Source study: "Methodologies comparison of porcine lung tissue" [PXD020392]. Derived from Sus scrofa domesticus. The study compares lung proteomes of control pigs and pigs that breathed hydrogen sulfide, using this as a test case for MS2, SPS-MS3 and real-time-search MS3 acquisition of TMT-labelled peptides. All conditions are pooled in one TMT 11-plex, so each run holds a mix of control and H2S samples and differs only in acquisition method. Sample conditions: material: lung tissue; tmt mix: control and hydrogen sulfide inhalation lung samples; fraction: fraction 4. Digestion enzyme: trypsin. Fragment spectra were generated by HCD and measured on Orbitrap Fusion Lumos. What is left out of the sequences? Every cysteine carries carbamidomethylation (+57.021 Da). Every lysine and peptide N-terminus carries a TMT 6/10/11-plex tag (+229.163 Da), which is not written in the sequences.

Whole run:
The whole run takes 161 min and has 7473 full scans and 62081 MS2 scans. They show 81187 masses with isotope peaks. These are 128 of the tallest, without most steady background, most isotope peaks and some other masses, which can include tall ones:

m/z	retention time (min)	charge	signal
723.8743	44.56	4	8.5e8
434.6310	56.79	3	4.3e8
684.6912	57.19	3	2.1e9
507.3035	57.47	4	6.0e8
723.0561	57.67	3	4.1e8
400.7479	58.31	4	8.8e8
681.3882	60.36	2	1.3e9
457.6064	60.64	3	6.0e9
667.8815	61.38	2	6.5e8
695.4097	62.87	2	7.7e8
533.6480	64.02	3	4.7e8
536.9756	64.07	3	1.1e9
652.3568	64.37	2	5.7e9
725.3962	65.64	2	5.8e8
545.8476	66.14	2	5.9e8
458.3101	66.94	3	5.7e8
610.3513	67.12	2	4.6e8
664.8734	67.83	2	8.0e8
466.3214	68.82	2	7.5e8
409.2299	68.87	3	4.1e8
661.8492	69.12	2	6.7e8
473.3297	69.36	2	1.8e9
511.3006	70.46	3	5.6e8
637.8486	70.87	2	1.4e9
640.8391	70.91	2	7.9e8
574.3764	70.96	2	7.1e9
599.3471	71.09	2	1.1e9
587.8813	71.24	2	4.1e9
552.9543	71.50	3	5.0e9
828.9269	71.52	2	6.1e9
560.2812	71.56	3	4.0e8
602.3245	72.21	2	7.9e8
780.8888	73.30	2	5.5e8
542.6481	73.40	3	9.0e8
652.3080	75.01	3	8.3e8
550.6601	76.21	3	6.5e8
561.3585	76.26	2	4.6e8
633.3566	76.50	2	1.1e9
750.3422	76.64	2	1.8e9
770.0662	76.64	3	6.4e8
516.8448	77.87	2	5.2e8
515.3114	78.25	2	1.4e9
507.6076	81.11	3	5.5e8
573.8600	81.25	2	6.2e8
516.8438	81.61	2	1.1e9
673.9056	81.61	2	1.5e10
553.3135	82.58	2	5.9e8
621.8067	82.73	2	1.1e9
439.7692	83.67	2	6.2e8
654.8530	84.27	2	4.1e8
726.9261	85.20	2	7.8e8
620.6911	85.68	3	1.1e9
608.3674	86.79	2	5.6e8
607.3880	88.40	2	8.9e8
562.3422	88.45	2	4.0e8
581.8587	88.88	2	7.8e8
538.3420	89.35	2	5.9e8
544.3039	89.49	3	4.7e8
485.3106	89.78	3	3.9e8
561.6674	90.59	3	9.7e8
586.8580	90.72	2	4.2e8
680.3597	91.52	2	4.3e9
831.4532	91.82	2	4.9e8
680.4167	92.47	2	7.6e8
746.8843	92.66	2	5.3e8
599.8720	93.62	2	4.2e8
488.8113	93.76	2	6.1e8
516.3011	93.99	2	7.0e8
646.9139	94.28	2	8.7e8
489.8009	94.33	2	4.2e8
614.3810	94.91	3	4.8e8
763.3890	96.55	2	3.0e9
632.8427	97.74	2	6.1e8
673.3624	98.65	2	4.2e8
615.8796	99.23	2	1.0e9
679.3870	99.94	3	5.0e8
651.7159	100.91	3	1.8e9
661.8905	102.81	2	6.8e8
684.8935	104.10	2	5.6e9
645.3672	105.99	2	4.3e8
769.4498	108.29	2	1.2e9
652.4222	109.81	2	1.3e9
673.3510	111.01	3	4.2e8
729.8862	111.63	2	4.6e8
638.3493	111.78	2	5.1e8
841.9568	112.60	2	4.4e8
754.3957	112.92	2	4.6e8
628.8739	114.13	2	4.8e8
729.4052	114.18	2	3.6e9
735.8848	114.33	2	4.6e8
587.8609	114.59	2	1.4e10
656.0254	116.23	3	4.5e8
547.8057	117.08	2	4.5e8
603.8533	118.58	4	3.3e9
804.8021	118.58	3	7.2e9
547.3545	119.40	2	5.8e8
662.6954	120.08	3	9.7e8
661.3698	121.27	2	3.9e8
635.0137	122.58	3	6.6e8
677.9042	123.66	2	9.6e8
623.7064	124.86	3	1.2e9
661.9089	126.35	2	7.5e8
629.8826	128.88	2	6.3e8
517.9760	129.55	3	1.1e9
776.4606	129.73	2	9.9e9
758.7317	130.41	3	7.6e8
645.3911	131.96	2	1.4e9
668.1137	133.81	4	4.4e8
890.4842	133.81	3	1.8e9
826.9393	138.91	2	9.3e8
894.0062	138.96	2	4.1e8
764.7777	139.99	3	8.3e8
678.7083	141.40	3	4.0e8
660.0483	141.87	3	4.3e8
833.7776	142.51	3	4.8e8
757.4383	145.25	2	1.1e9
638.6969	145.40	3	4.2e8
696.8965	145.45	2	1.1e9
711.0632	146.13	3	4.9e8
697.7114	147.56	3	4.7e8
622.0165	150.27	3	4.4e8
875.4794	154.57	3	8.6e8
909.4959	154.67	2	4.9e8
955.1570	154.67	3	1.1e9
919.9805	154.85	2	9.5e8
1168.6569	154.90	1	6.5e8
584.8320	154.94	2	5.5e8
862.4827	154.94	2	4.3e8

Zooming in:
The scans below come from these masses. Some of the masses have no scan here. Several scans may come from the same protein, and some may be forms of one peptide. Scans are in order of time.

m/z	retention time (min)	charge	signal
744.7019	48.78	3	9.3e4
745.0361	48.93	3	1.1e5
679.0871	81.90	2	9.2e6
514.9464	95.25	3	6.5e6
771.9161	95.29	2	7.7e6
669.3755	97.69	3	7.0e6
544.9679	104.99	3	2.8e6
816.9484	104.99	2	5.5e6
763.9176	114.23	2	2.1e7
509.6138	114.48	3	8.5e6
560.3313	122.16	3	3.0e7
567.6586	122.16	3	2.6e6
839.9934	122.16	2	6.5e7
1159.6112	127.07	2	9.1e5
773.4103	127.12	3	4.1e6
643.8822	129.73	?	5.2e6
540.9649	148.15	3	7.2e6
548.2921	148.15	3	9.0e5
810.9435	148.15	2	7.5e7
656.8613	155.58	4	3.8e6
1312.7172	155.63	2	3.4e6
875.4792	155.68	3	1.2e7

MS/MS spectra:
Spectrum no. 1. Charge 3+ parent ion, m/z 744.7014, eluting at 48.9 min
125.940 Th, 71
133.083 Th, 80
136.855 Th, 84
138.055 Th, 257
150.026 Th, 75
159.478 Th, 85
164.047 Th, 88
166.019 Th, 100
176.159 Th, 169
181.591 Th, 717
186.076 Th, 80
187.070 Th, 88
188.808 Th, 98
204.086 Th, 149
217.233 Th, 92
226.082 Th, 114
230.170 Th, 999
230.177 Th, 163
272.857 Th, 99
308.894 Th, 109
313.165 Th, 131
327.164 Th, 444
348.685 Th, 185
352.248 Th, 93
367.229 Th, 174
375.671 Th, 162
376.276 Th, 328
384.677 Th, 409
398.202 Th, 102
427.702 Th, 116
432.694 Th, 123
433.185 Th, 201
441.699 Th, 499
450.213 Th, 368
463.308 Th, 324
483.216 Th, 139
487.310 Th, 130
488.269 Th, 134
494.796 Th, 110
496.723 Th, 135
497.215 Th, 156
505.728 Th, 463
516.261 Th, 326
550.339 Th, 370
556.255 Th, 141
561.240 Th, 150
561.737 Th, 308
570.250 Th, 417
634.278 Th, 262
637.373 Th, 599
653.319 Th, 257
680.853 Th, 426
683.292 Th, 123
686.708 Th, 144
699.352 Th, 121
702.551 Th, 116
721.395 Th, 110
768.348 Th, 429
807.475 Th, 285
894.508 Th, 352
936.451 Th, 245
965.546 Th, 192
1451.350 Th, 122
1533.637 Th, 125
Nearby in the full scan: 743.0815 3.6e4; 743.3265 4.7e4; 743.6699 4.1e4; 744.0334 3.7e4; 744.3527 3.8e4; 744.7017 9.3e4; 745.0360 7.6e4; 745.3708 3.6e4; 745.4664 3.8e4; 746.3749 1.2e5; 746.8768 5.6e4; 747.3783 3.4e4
Best match: DGNHDNQEQASGISSSK [0.99]
Fragment annotation: 376.28 is y1; 463.31 is y2; 550.34 is y3; 637.37 is y4; 807.48 is y6; 894.51 is y7; 965.55 is y8; 516.26 is b3; 653.32 is b4; 327.16 is b4++; 768.35 is b5; 384.68 is b5++; 441.70 is b6++; 505.73 is b7++; 570.25 is b8++; 634.28 is b9++; 375.67 is b5-H2O++; 432.69 is b6-H2O++; 433.19 is b6-NH3++; 496.72 is b7-H2O++; 497.22 is b7-NH3++; 561.24 is b8-H2O++; 561.74 is b8-NH3++; 488.27 is a3; 230.17 is intact tag

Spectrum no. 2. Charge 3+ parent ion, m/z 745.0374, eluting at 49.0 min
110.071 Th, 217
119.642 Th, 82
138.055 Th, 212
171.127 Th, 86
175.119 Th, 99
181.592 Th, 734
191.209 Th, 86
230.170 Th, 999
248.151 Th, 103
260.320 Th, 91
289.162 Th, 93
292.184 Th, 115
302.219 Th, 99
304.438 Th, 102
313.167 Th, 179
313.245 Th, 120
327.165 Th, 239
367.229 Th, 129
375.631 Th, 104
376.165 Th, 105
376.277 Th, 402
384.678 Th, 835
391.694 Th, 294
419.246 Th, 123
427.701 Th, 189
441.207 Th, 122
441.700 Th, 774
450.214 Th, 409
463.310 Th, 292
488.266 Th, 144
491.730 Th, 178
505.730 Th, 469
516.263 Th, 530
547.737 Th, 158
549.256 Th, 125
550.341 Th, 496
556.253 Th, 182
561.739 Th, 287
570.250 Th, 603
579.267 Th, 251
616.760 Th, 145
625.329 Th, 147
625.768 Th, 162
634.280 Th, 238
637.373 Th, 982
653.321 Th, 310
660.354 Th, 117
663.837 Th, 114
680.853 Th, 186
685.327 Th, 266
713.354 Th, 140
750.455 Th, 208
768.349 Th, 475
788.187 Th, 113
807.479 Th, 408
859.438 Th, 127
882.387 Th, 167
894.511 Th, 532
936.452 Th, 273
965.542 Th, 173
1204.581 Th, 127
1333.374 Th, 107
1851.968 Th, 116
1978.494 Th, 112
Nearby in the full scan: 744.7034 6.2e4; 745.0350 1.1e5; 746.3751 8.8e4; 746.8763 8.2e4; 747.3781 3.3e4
Best match: DGNHDNQEQASGISSSK picked at isotope +1 [0.99]
Fragment annotation: 376.28 is y1; 463.31 is y2; 550.34 is y3; 637.37 is y4; 750.46 is y5; 807.48 is y6; 894.51 is y7; 965.54 is y8; 516.26 is b3; 653.32 is b4; 327.17 is b4++; 768.35 is b5; 384.68 is b5++; 882.39 is b6; 441.70 is b6++; 505.73 is b7++; 570.25 is b8++; 634.28 is b9++; 376.17 is b5-NH3++; 561.74 is b8-NH3++; 625.77 is b9-NH3++; 488.27 is a3; 625.33 is a4; 110.07 is imm. H; 230.17 is intact tag

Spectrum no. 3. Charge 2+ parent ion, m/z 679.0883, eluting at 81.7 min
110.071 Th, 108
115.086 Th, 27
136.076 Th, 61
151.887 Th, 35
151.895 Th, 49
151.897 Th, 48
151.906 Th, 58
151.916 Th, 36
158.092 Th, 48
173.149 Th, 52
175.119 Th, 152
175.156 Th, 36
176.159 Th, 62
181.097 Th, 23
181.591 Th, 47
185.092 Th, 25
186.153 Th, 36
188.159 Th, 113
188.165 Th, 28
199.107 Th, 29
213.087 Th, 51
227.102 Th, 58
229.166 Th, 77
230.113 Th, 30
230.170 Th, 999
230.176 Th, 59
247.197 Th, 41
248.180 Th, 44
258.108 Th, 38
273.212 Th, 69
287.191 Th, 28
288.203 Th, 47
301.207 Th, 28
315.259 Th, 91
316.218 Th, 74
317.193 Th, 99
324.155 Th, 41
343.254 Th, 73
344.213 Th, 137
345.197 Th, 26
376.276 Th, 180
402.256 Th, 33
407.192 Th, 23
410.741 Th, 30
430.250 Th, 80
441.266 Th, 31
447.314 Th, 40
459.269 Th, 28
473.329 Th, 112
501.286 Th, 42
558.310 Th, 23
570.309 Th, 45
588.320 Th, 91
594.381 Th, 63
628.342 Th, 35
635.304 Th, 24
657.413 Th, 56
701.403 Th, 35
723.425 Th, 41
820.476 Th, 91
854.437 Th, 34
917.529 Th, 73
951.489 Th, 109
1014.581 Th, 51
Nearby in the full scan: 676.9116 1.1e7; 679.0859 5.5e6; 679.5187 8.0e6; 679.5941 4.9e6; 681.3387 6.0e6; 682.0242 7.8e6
Best match: no confident match

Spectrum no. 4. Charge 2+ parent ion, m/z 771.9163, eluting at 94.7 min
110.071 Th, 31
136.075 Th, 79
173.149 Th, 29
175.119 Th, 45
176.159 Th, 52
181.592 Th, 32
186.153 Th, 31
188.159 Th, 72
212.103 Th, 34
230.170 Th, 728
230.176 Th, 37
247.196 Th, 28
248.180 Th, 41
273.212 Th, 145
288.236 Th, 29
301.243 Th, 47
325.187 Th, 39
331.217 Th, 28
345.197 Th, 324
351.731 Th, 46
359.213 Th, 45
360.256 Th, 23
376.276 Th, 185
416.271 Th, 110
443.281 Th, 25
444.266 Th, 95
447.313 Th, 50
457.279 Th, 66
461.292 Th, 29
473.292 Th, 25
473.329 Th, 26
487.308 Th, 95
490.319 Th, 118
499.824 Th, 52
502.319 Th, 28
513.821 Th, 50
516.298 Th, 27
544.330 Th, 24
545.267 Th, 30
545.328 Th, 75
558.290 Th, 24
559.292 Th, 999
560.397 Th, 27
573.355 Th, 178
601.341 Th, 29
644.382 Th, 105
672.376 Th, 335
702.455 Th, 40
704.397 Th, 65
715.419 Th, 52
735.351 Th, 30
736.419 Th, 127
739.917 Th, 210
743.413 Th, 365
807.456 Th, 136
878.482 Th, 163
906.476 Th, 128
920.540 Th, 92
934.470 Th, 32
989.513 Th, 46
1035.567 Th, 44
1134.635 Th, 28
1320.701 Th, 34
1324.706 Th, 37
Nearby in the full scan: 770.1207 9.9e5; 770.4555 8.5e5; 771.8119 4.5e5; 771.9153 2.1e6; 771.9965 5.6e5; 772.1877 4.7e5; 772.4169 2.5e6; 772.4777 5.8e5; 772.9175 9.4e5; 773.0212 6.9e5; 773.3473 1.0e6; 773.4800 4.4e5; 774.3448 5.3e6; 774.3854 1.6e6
Best match: DVDIAYM(+15.99)NK [0.99]
Fragment annotation: 376.28 is y1; 490.32 is y2; 345.20 is b1; 444.27 is b2; 559.29 is b3; 672.38 is b4; 743.41 is b5; 906.48 is b6; 473.29 is y2-NH3; 573.36 is y3-CH4SO; 736.42 is y4-CH4SO; 807.46 is y5-CH4SO; 920.54 is y6-CH4SO; 1035.57 is y7-CH4SO; 1134.64 is y8-CH4SO; 989.51 is b7-CH4SO; 416.27 is a2; 644.38 is a4; 715.42 is a5; 878.48 is a6; 739.92 is precursor-CH4SO++; 136.08 is imm. Y; 230.17 is intact tag

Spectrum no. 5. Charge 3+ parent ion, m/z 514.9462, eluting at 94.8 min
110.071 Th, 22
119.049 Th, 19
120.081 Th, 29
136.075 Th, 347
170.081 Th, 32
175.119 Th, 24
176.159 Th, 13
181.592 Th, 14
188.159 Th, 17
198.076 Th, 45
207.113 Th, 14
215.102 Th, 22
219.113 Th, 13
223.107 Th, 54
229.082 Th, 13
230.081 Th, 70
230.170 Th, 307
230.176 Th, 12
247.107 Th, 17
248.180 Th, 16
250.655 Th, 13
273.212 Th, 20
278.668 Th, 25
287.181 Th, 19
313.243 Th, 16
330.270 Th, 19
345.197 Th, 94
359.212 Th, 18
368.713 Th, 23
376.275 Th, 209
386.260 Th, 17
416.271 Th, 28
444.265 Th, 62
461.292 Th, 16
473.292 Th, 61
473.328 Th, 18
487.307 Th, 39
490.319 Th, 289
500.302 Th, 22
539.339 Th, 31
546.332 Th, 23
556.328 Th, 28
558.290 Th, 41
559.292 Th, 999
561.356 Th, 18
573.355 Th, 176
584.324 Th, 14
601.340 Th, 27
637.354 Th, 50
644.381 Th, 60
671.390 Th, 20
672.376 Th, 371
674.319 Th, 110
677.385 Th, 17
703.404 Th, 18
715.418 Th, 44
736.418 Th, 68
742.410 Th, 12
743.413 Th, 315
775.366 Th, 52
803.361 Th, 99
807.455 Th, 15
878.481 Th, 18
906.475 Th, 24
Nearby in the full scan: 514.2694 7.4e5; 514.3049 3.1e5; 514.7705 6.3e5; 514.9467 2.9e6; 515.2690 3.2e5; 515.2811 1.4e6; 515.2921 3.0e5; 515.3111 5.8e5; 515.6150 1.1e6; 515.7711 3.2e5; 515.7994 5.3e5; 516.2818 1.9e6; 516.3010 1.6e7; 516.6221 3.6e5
The same neutral mass as scan 4, at another charge and at about the same time. Recurring here: scan 4's b1, b2, b3, b4, b5, b6, y1 and y2.
Best match: DVDIAYM(+15.99)NK [0.99]
Fragment annotation: 376.28 is y1; 490.32 is y2; 637.35 is y3; 345.20 is b1; 444.27 is b2; 559.29 is b3; 672.38 is b4; 743.41 is b5; 906.48 is b6; 473.29 is y2-NH3; 573.36 is y3-CH4SO; 736.42 is y4-CH4SO; 807.46 is y5-CH4SO; 416.27 is a2; 644.38 is a4; 715.42 is a5; 878.48 is a6; 215.10 is internal-VD; 136.08 is imm. Y; 230.17 is intact tag

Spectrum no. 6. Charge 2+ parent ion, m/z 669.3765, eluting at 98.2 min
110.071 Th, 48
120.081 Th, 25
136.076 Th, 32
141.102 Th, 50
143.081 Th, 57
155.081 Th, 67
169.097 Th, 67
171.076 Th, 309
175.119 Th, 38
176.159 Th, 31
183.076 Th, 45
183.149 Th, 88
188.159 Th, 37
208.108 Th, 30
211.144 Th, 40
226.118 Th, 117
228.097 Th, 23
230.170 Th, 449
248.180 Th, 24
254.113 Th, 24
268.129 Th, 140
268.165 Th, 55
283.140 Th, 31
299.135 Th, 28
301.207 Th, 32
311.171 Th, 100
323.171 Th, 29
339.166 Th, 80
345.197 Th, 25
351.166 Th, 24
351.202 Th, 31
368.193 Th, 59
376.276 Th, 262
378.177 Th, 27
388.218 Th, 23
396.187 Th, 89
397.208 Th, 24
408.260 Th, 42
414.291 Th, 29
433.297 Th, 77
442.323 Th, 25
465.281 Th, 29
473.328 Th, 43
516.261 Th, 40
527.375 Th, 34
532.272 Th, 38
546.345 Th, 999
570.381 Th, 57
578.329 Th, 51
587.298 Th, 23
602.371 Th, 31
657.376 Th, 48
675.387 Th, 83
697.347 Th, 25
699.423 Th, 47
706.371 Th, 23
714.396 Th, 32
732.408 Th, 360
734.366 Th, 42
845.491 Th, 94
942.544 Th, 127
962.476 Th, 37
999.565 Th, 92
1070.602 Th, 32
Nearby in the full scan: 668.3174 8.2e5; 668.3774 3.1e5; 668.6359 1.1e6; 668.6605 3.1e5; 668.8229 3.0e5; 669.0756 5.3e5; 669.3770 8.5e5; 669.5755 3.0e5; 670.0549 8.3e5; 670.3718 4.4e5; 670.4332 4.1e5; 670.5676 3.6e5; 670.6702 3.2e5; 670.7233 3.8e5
Best match: DGNAFLDK [0.90]
Fragment annotation: 376.28 is y1; 345.20 is b1; 516.26 is b3; 587.30 is b4; 734.37 is b5; 962.48 is b7; 706.37 is a5; 120.08 is imm. F; 230.17 is intact tag

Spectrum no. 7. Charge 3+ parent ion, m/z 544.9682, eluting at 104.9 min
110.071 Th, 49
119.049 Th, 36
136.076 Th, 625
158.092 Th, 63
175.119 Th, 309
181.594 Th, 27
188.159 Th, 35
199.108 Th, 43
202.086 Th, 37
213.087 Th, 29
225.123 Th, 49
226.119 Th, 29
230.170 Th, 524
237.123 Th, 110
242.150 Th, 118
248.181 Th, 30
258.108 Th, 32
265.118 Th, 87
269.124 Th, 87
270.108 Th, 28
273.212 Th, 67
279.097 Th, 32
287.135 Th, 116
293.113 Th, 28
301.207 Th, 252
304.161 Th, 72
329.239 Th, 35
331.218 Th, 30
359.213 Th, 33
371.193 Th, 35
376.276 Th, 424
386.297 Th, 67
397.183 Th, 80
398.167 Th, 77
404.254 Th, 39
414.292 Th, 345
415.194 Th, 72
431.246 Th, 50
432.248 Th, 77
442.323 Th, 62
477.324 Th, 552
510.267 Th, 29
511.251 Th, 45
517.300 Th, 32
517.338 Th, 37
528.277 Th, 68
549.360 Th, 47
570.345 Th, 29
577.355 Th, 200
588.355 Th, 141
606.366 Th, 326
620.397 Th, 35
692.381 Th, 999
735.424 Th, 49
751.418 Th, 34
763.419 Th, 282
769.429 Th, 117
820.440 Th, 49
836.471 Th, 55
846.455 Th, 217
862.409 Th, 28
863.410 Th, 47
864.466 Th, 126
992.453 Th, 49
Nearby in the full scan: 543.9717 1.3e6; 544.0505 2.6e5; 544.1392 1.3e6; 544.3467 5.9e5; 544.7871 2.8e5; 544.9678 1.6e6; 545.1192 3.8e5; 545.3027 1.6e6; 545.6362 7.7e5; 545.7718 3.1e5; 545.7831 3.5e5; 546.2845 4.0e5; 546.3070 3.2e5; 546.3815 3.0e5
Best match: ALYDATYETK [0.99]
Fragment annotation: 376.28 is y1; 477.32 is y2; 606.37 is y3; 769.43 is y4; 301.21 is b1; 414.29 is b2; 577.36 is b3; 692.38 is b4; 763.42 is b5; 864.47 is b6; 588.36 is y3-H2O; 751.42 is y4-H2O; 846.46 is b6-H2O; 273.21 is a1; 386.30 is a2; 549.36 is a3; 735.42 is a5; 836.47 is a6; 237.12 is internal-TY-CO; 265.12 is internal-TY; 279.10 is internal-YD; 293.11 is internal-YE; 136.08 is imm. Y; 230.17 is intact tag

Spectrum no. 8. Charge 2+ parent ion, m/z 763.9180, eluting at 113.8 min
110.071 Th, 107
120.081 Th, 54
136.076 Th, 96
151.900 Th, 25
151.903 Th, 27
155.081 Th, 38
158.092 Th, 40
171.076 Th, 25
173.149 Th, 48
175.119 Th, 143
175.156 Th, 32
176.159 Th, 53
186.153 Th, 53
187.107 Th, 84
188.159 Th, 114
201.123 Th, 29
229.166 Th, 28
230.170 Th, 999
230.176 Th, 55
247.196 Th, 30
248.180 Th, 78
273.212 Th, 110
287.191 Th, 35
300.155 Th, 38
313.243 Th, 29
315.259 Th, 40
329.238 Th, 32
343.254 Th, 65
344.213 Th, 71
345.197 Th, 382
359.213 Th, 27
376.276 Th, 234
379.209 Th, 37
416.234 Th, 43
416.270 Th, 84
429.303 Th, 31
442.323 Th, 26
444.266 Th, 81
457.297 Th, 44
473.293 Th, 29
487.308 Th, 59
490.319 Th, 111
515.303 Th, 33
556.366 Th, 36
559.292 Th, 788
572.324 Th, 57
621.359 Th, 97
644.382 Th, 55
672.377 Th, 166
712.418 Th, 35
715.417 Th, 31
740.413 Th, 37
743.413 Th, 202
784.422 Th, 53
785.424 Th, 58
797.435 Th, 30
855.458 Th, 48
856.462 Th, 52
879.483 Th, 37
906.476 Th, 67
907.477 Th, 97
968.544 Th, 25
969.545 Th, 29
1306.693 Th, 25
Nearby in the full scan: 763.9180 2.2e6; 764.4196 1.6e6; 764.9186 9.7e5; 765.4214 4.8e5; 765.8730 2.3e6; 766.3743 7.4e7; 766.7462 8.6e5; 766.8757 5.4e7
Compared with scan 5, the neutral mass is about 16.00 Da lighter. The peaks in common include that scan's b1, b2, b3, b4, b5, b6, y1 and y2. Shifted by that mass: that scan's y3 to 621.36.
Best match: DVDIAYMNK [0.99]
Fragment annotation: 376.28 is y1; 490.32 is y2; 621.36 is y3; 784.42 is y4; 855.46 is y5; 968.54 is y6; 345.20 is b1; 444.27 is b2; 559.29 is b3; 672.38 is b4; 743.41 is b5; 906.48 is b6; 473.29 is y2-NH3; 416.27 is a2; 644.38 is a4; 715.42 is a5; 300.16 is internal-DIA; 136.08 is imm. Y; 230.17 is intact tag; 856.46 is y5 M+1; 969.55 is y6 M+1

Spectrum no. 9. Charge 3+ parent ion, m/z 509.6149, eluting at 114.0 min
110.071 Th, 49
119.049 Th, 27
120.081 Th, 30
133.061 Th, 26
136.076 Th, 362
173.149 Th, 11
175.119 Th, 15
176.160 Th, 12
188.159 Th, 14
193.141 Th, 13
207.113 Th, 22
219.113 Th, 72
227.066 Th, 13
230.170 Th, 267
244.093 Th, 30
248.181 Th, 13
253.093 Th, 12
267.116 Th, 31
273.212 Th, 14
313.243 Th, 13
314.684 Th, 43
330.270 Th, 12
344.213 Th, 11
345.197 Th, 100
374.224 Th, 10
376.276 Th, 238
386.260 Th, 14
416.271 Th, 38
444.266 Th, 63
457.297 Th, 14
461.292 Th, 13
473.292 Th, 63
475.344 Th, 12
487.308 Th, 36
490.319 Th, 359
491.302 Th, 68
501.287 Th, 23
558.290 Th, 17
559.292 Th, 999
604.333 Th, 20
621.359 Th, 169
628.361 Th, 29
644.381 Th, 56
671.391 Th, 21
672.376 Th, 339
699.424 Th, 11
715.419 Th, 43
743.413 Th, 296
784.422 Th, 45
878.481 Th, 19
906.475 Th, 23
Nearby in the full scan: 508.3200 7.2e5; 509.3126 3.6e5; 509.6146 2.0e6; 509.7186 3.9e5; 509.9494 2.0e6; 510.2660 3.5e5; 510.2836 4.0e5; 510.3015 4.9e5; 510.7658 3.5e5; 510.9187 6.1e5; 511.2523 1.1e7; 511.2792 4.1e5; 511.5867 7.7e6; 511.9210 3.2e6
Same neutral mass as scan 8, in a different charge state and at about the same time. Shared peaks include that scan's b3, b4, b5, b6, y1, y2, y3 and y4.
Best match: DVDIAYMNK [0.99]
Fragment annotation: 376.28 is y1; 490.32 is y2; 621.36 is y3; 784.42 is y4; 345.20 is b1; 444.27 is b2; 559.29 is b3; 672.38 is b4; 743.41 is b5; 906.48 is b6; 473.29 is y2-NH3; 604.33 is y3-NH3; 416.27 is a2; 644.38 is a4; 715.42 is a5; 878.48 is a6; 136.08 is imm. Y; 230.17 is intact tag

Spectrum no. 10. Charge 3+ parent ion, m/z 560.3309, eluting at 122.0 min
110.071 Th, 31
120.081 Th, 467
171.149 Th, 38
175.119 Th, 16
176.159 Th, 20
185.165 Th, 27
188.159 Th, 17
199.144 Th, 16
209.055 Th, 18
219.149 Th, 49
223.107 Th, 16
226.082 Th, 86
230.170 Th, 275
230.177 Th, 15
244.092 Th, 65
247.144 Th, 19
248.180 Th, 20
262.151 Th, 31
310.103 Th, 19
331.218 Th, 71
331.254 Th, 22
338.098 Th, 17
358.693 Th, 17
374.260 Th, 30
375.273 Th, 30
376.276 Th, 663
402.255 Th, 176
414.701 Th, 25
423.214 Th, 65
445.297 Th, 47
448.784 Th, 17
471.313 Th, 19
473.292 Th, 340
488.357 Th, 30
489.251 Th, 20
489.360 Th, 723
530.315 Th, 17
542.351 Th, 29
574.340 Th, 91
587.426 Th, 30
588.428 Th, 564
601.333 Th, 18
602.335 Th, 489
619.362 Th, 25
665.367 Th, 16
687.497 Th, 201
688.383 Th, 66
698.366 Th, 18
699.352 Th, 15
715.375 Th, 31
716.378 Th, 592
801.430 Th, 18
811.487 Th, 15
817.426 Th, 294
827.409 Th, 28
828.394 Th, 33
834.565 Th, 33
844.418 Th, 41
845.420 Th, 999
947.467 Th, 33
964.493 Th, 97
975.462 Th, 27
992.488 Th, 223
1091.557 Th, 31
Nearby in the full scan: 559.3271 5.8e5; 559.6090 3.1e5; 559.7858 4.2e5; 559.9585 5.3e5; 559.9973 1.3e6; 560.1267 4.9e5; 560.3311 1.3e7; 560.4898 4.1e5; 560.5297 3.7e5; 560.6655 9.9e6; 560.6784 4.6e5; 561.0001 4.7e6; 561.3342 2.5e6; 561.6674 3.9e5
Best match: TAAENEFVVLK [0.98]
Fragment annotation: 376.28 is y1; 489.36 is y2; 588.43 is y3; 687.50 is y4; 834.57 is y5; 331.22 is b1; 402.26 is b2; 473.29 is b3; 602.34 is b4; 716.38 is b5; 845.42 is b6; 992.49 is b7; 1091.56 is b8; 698.37 is b5-H2O; 699.35 is b5-NH3; 827.41 is b6-H2O; 828.39 is b6-NH3; 975.46 is b7-NH3; 374.26 is a2; 445.30 is a3; 574.34 is a4; 688.38 is a5; 817.43 is a6; 964.49 is a7; 171.15 is internal-VV-CO; 199.14 is internal-VV; 219.15 is internal-FV-CO; 226.08 is internal-EN-H2O; 244.09 is internal-EN; 247.14 is internal-FV; 120.08 is imm. F; 230.17 is intact tag

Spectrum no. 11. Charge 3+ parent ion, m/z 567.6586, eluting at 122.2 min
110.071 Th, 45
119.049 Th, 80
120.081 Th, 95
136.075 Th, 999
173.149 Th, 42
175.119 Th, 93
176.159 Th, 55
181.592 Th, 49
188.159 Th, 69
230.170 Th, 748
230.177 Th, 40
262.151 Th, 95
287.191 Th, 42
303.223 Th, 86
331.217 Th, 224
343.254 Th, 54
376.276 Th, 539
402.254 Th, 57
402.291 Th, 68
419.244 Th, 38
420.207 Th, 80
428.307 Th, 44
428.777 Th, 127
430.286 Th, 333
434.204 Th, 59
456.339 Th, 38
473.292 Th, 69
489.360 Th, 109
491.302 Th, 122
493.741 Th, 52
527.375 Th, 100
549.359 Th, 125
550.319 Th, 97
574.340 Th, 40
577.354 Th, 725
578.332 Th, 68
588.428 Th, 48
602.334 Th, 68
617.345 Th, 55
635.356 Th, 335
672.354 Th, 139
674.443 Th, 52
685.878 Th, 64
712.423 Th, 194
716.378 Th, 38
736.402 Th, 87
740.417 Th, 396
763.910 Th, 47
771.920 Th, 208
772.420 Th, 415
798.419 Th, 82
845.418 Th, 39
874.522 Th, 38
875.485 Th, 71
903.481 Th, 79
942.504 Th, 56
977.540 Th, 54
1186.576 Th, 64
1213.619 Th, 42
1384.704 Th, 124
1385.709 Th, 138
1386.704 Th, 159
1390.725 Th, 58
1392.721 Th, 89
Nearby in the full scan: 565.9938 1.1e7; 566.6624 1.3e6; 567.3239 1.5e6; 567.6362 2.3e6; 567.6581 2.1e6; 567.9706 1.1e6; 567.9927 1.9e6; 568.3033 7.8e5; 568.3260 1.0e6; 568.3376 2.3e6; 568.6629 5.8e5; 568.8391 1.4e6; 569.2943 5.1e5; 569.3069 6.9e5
Best match: unassigned

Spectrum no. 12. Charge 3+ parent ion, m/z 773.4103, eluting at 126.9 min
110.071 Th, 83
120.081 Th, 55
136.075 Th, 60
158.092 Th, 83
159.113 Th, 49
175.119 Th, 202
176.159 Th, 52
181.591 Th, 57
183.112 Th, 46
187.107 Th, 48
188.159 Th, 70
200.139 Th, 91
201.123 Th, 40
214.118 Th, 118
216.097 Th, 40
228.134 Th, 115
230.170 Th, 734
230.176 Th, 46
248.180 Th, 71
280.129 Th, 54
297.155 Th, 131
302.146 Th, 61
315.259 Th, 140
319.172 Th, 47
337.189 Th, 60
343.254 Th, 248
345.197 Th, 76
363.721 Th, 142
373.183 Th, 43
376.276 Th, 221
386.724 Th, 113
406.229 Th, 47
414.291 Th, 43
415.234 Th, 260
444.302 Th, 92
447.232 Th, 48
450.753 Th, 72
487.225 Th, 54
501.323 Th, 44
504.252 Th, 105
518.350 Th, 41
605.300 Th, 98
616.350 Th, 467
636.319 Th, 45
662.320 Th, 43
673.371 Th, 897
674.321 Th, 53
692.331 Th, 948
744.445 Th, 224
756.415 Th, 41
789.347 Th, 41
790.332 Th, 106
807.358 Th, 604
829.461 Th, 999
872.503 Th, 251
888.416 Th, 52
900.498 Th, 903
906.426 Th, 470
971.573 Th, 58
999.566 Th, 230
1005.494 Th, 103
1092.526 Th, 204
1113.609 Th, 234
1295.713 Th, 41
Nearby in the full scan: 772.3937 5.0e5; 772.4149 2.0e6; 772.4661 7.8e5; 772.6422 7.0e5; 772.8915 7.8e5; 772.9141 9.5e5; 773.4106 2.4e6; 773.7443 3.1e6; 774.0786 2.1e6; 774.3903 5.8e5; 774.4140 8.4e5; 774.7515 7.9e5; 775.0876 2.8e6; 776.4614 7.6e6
Best match: LTGDGVGAVNISVVN(+0.98)STGGAGSR [0.99]
Fragment annotation: 175.12 is y1; 319.17 is y3; 447.23 is y5; 504.25 is y6; 605.30 is y7; 692.33 is y8; 807.36 is y9; 906.43 is y10; 1005.49 is y11; 1092.53 is y12; 343.25 is b1; 444.30 is b2; 501.32 is b3; 616.35 is b4; 673.37 is b5; 829.46 is b7; 900.50 is b8; 999.57 is b9; 1113.61 is b10; 158.09 is y1-NH3; 302.15 is y3-NH3; 373.18 is y4-NH3; 487.23 is y6-NH3; 674.32 is y8-H2O; 789.35 is y9-H2O; 790.33 is y9-NH3; 888.42 is y10-H2O; 1295.71 is b12-H2O; 315.26 is a1; 872.50 is a8; 971.57 is a9; 159.11 is internal-SV-CO; 183.11 is internal-IS-H2O; 187.11 is internal-SV; 200.14 is internal-NI-CO; 201.12 is internal-IS; 214.12 is internal-VN; 216.10 is internal-TGG; 228.13 is internal-NI; 230.17 is intact tag

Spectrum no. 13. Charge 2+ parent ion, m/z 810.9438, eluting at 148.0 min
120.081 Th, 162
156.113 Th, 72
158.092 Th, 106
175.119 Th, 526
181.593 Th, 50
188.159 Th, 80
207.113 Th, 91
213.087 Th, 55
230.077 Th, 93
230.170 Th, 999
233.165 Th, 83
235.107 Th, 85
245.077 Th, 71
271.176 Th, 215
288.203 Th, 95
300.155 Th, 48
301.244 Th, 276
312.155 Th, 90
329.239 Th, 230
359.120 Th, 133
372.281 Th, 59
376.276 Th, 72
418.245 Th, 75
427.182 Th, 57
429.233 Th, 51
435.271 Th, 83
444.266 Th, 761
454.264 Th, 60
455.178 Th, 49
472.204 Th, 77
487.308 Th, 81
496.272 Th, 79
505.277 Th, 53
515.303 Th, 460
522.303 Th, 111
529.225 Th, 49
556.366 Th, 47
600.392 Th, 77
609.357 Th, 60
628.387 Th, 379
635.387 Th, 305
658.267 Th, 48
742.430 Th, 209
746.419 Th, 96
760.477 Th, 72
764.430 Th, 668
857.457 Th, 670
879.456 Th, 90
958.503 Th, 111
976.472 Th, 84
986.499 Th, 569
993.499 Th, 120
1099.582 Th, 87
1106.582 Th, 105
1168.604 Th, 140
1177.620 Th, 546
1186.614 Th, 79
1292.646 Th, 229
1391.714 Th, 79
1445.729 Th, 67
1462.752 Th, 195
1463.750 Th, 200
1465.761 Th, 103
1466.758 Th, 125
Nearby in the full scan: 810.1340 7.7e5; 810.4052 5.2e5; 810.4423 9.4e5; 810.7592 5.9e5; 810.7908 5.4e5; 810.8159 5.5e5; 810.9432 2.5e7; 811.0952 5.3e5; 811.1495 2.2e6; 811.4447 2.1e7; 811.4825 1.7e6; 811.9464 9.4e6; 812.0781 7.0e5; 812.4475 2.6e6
Best match: VDALNDEISFLR [0.99]
Fragment annotation: 175.12 is y1; 288.20 is y2; 435.27 is y3; 522.30 is y4; 635.39 is y5; 764.43 is y6; 879.46 is y7; 993.50 is y8; 1106.58 is y9; 1177.62 is y10; 1292.65 is y11; 329.24 is b1; 444.27 is b2; 515.30 is b3; 628.39 is b4; 742.43 is b5; 857.46 is b6; 986.50 is b7; 1099.58 is b8; 1186.61 is b9; 158.09 is y1-NH3; 271.18 is y2-NH3; 418.25 is y3-NH3; 505.28 is y4-NH3; 746.42 is y6-H2O; 976.47 is y8-NH3; 1168.60 is b9-H2O; 301.24 is a1; 487.31 is a3; 600.39 is a4; 958.50 is a7; 207.11 is internal-SF-CO; 230.08 is internal-ND; 235.11 is internal-SF; 245.08 is internal-DE; 300.16 is internal-DAL; 359.12 is internal-NDE; 472.20 is internal-LNDE; 120.08 is imm. F; 230.17 is intact tag

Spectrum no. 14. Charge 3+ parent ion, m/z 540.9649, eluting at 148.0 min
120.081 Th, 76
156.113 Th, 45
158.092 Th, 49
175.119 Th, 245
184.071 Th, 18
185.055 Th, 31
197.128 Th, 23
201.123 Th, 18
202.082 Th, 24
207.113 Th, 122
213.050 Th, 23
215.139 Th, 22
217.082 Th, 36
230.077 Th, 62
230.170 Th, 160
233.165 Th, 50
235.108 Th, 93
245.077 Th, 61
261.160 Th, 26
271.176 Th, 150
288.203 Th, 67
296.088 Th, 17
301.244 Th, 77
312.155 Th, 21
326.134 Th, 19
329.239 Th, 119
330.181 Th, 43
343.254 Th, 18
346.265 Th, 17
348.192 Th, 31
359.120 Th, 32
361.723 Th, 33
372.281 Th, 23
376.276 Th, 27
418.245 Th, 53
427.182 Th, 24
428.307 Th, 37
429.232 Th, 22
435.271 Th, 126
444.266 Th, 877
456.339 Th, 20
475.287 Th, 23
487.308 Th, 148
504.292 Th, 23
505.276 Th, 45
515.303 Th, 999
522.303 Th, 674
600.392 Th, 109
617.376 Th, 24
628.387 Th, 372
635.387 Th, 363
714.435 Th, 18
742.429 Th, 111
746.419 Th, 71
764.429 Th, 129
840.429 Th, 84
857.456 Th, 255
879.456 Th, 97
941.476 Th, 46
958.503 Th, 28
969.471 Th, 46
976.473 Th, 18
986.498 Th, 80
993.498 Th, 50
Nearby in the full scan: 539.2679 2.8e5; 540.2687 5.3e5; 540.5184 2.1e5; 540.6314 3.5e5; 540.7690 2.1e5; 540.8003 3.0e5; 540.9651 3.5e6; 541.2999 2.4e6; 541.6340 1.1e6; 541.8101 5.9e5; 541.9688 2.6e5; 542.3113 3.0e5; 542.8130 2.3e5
The same neutral mass as scan 13, in a different charge state and at about the same time. The peaks in common include that scan's y1, y2, y3, y4, y5, y6, y7 and y8.
Best match: VDALNDEISFLR [0.99]
Fragment annotation: 175.12 is y1; 288.20 is y2; 435.27 is y3; 522.30 is y4; 635.39 is y5; 764.43 is y6; 879.46 is y7; 993.50 is y8; 329.24 is b1; 444.27 is b2; 515.30 is b3; 628.39 is b4; 742.43 is b5; 857.46 is b6; 986.50 is b7; 158.09 is y1-NH3; 271.18 is y2-NH3; 418.25 is y3-NH3; 504.29 is y4-H2O; 505.28 is y4-NH3; 617.38 is y5-H2O; 746.42 is y6-H2O; 976.47 is y8-NH3; 840.43 is b6-NH3; 969.47 is b7-NH3; 301.24 is a1; 487.31 is a3; 600.39 is a4; 714.44 is a5; 958.50 is a7; 201.12 is internal-IS; 202.08 is internal-ND-CO; 207.11 is internal-SF-CO; 217.08 is internal-DE-CO; 230.08 is internal-ND; 233.17 is internal-FL-CO; 235.11 is internal-SF; 245.08 is internal-DE; 261.16 is internal-FL; 330.18 is internal-ISF-H2O; 348.19 is internal-ISF; 359.12 is internal-NDE; 120.08 is imm. F; 230.17 is intact tag

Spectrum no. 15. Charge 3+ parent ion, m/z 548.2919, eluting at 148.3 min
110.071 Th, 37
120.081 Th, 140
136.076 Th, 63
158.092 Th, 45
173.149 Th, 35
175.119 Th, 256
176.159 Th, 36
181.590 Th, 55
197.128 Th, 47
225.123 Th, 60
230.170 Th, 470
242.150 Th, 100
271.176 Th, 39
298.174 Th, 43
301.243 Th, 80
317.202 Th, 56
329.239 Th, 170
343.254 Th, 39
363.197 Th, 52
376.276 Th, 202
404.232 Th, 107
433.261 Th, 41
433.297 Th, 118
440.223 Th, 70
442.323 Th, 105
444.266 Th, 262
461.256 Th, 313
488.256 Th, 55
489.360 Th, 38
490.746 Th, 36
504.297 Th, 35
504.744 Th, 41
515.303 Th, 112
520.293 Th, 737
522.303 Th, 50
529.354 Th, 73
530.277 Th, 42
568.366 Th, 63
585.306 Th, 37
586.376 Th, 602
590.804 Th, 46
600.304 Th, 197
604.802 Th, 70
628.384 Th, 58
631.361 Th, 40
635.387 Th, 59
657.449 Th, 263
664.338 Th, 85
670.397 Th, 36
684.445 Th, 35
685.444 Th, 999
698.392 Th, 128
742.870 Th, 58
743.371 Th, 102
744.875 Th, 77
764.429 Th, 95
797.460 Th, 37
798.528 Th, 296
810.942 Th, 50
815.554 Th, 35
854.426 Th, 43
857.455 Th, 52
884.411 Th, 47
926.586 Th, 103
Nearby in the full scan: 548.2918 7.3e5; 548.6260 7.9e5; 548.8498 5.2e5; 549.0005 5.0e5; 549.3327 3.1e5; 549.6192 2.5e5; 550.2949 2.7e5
Compared with scan 13, this peptide measures about 21.98 Da heavier. The peaks in common include scan 13's b1, b2, b3, b4, y1, y4, y5 and y6.
Best match: VDALNDEISFLR + a sodium ion in place of a proton (+21.982 Da) (site open) [0.90]
Fragment annotation: 175.12 is y1; 522.30 is y4; 635.39 is y5; 764.43 is y6; 600.30 is y10++; 329.24 is b1; 444.27 is b2; 515.30 is b3; 628.38 is b4; 158.09 is y1-NH3; 271.18 is y2-NH3; 504.30 is y4-H2O; 884.41 is y7-NH3; 301.24 is a1; 120.08 is imm. F; 230.17 is intact tag

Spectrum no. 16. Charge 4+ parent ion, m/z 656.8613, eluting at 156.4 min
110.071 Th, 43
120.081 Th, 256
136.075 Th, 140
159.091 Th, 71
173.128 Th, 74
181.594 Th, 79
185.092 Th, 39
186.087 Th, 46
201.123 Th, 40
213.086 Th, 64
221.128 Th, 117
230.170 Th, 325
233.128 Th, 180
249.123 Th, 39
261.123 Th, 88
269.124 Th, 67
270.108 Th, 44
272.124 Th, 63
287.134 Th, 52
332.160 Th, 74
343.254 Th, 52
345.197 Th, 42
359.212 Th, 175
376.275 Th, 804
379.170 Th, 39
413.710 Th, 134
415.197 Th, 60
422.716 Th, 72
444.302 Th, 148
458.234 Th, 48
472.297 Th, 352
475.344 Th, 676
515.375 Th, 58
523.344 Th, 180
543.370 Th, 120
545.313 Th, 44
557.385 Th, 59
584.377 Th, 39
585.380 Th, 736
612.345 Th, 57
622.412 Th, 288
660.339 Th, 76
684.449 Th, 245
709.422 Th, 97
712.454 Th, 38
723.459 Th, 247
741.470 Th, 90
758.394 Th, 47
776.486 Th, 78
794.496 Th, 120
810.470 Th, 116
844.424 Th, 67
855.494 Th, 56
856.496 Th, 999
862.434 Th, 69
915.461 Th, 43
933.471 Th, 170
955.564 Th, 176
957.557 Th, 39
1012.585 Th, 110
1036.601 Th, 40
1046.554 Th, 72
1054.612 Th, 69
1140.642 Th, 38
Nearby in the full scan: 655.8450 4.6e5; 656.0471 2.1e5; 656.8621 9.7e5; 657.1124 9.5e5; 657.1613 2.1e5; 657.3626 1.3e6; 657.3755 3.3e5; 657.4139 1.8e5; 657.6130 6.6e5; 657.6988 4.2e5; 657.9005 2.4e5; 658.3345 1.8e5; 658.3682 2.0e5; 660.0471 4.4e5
Best match: EILVGDVGQTVDDPYATFVK [0.99]
Fragment annotation: 376.28 is y1; 475.34 is y2; 622.41 is y3; 723.46 is y4; 794.50 is y5; 957.56 is y6; 1054.61 is y7; 359.21 is b1; 472.30 is b2; 585.38 is b3; 684.45 is b4; 741.47 is b5; 856.50 is b6; 955.56 is b7; 1012.59 is b8; 1140.64 is b9; 776.49 is y5-H2O; 1036.60 is y7-H2O; 933.47 is y15-H2O++; 444.30 is a2; 557.39 is a3; 173.13 is internal-TV-CO; 185.09 is internal-DP-CO; 186.09 is internal-GQ; 201.12 is internal-TV; 213.09 is internal-DP; 221.13 is internal-TF-CO; 233.13 is internal-PY-CO; 249.12 is internal-TF; 261.12 is internal-PY; 269.12 is internal-GQT-H2O; 272.12 is internal-VGD; 287.13 is internal-GQT; 332.16 is internal-PYA; 120.08 is imm. F; 136.08 is imm. Y; 230.17 is intact tag

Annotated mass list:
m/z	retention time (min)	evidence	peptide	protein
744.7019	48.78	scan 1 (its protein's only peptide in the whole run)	DGNHDNQEQASGISSSK	Aminopeptidase O (putative) (A0A8D1BVG9) (rests on one peptide)
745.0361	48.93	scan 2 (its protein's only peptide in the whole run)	DGNHDNQEQASGISSSK picked at isotope +1	Aminopeptidase O (putative) (A0A8D1BVG9) (rests on one peptide)
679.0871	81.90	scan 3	unknown	-
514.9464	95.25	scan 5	DVDIAYM(+15.99)NK	Keratin, type II cytoskeletal 7 (A0A4X1WC36) (or a close relative)
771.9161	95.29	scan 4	DVDIAYM(+15.99)NK	Keratin, type II cytoskeletal 7 (A0A4X1WC36) (or a close relative)
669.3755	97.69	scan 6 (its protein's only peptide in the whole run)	DGNAFLDK	INTS9 (rests on one peptide)
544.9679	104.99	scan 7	ALYDATYETK	CFL1 (or a close relative)
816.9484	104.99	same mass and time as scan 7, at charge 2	ALYDATYETK	CFL1 (or a close relative)
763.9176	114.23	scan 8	DVDIAYMNK	Keratin, type II cytoskeletal 7 (A0A4X1WC36) (or a close relative)
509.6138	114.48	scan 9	DVDIAYMNK	Keratin, type II cytoskeletal 7 (A0A4X1WC36) (or a close relative)
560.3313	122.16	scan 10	TAAENEFVVLK	Keratin, type II cytoskeletal 7 (A0A4X1WC36) (or a close relative)
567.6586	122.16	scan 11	unknown	-
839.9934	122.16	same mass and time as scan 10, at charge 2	TAAENEFVVLK	Keratin, type II cytoskeletal 7 (A0A4X1WC36) (or a close relative)
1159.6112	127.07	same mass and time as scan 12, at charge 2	LTGDGVGAVNISVVN(+0.98)STGGAGSR	Keratin, type II cytoskeletal 7 (A0A4X1WC36) (or a close relative)
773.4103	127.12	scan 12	LTGDGVGAVNISVVN(+0.98)STGGAGSR	Keratin, type II cytoskeletal 7 (A0A4X1WC36) (or a close relative)
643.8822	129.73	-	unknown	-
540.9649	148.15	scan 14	VDALNDEISFLR	Keratin, type II cytoskeletal 7 (A0A4X1WC36) (or a close relative)
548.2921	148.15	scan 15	VDALNDEISFLR with a sodium ion in place of a proton (+21.982 Da); the site is not settled	Keratin, type II cytoskeletal 7 (A0A4X1WC36) (or a close relative)
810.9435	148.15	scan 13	VDALNDEISFLR	Keratin, type II cytoskeletal 7 (A0A4X1WC36) (or a close relative)
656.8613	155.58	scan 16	EILVGDVGQTVDDPYATFVK	CFL1
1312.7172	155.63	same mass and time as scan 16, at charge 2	EILVGDVGQTVDDPYATFVK	CFL1
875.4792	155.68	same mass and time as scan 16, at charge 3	EILVGDVGQTVDDPYATFVK	CFL1

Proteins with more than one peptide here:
- Scans 4, 5, 8, 9, 10, 12, 13, 14 and 15: 4 peptides of Keratin, type II cytoskeletal 7 (A0A4X1WC36). These scans cover residues 191-201, 203-211, 218-229 and 406-428 of its 468 residues.
- Scans 7 and 16: 2 peptides of Cofilin-1 (CFL1, P10668). These scans cover residues 54-73 and 83-92 of its 166 residues. 1 of the peptides could also come from a close relative.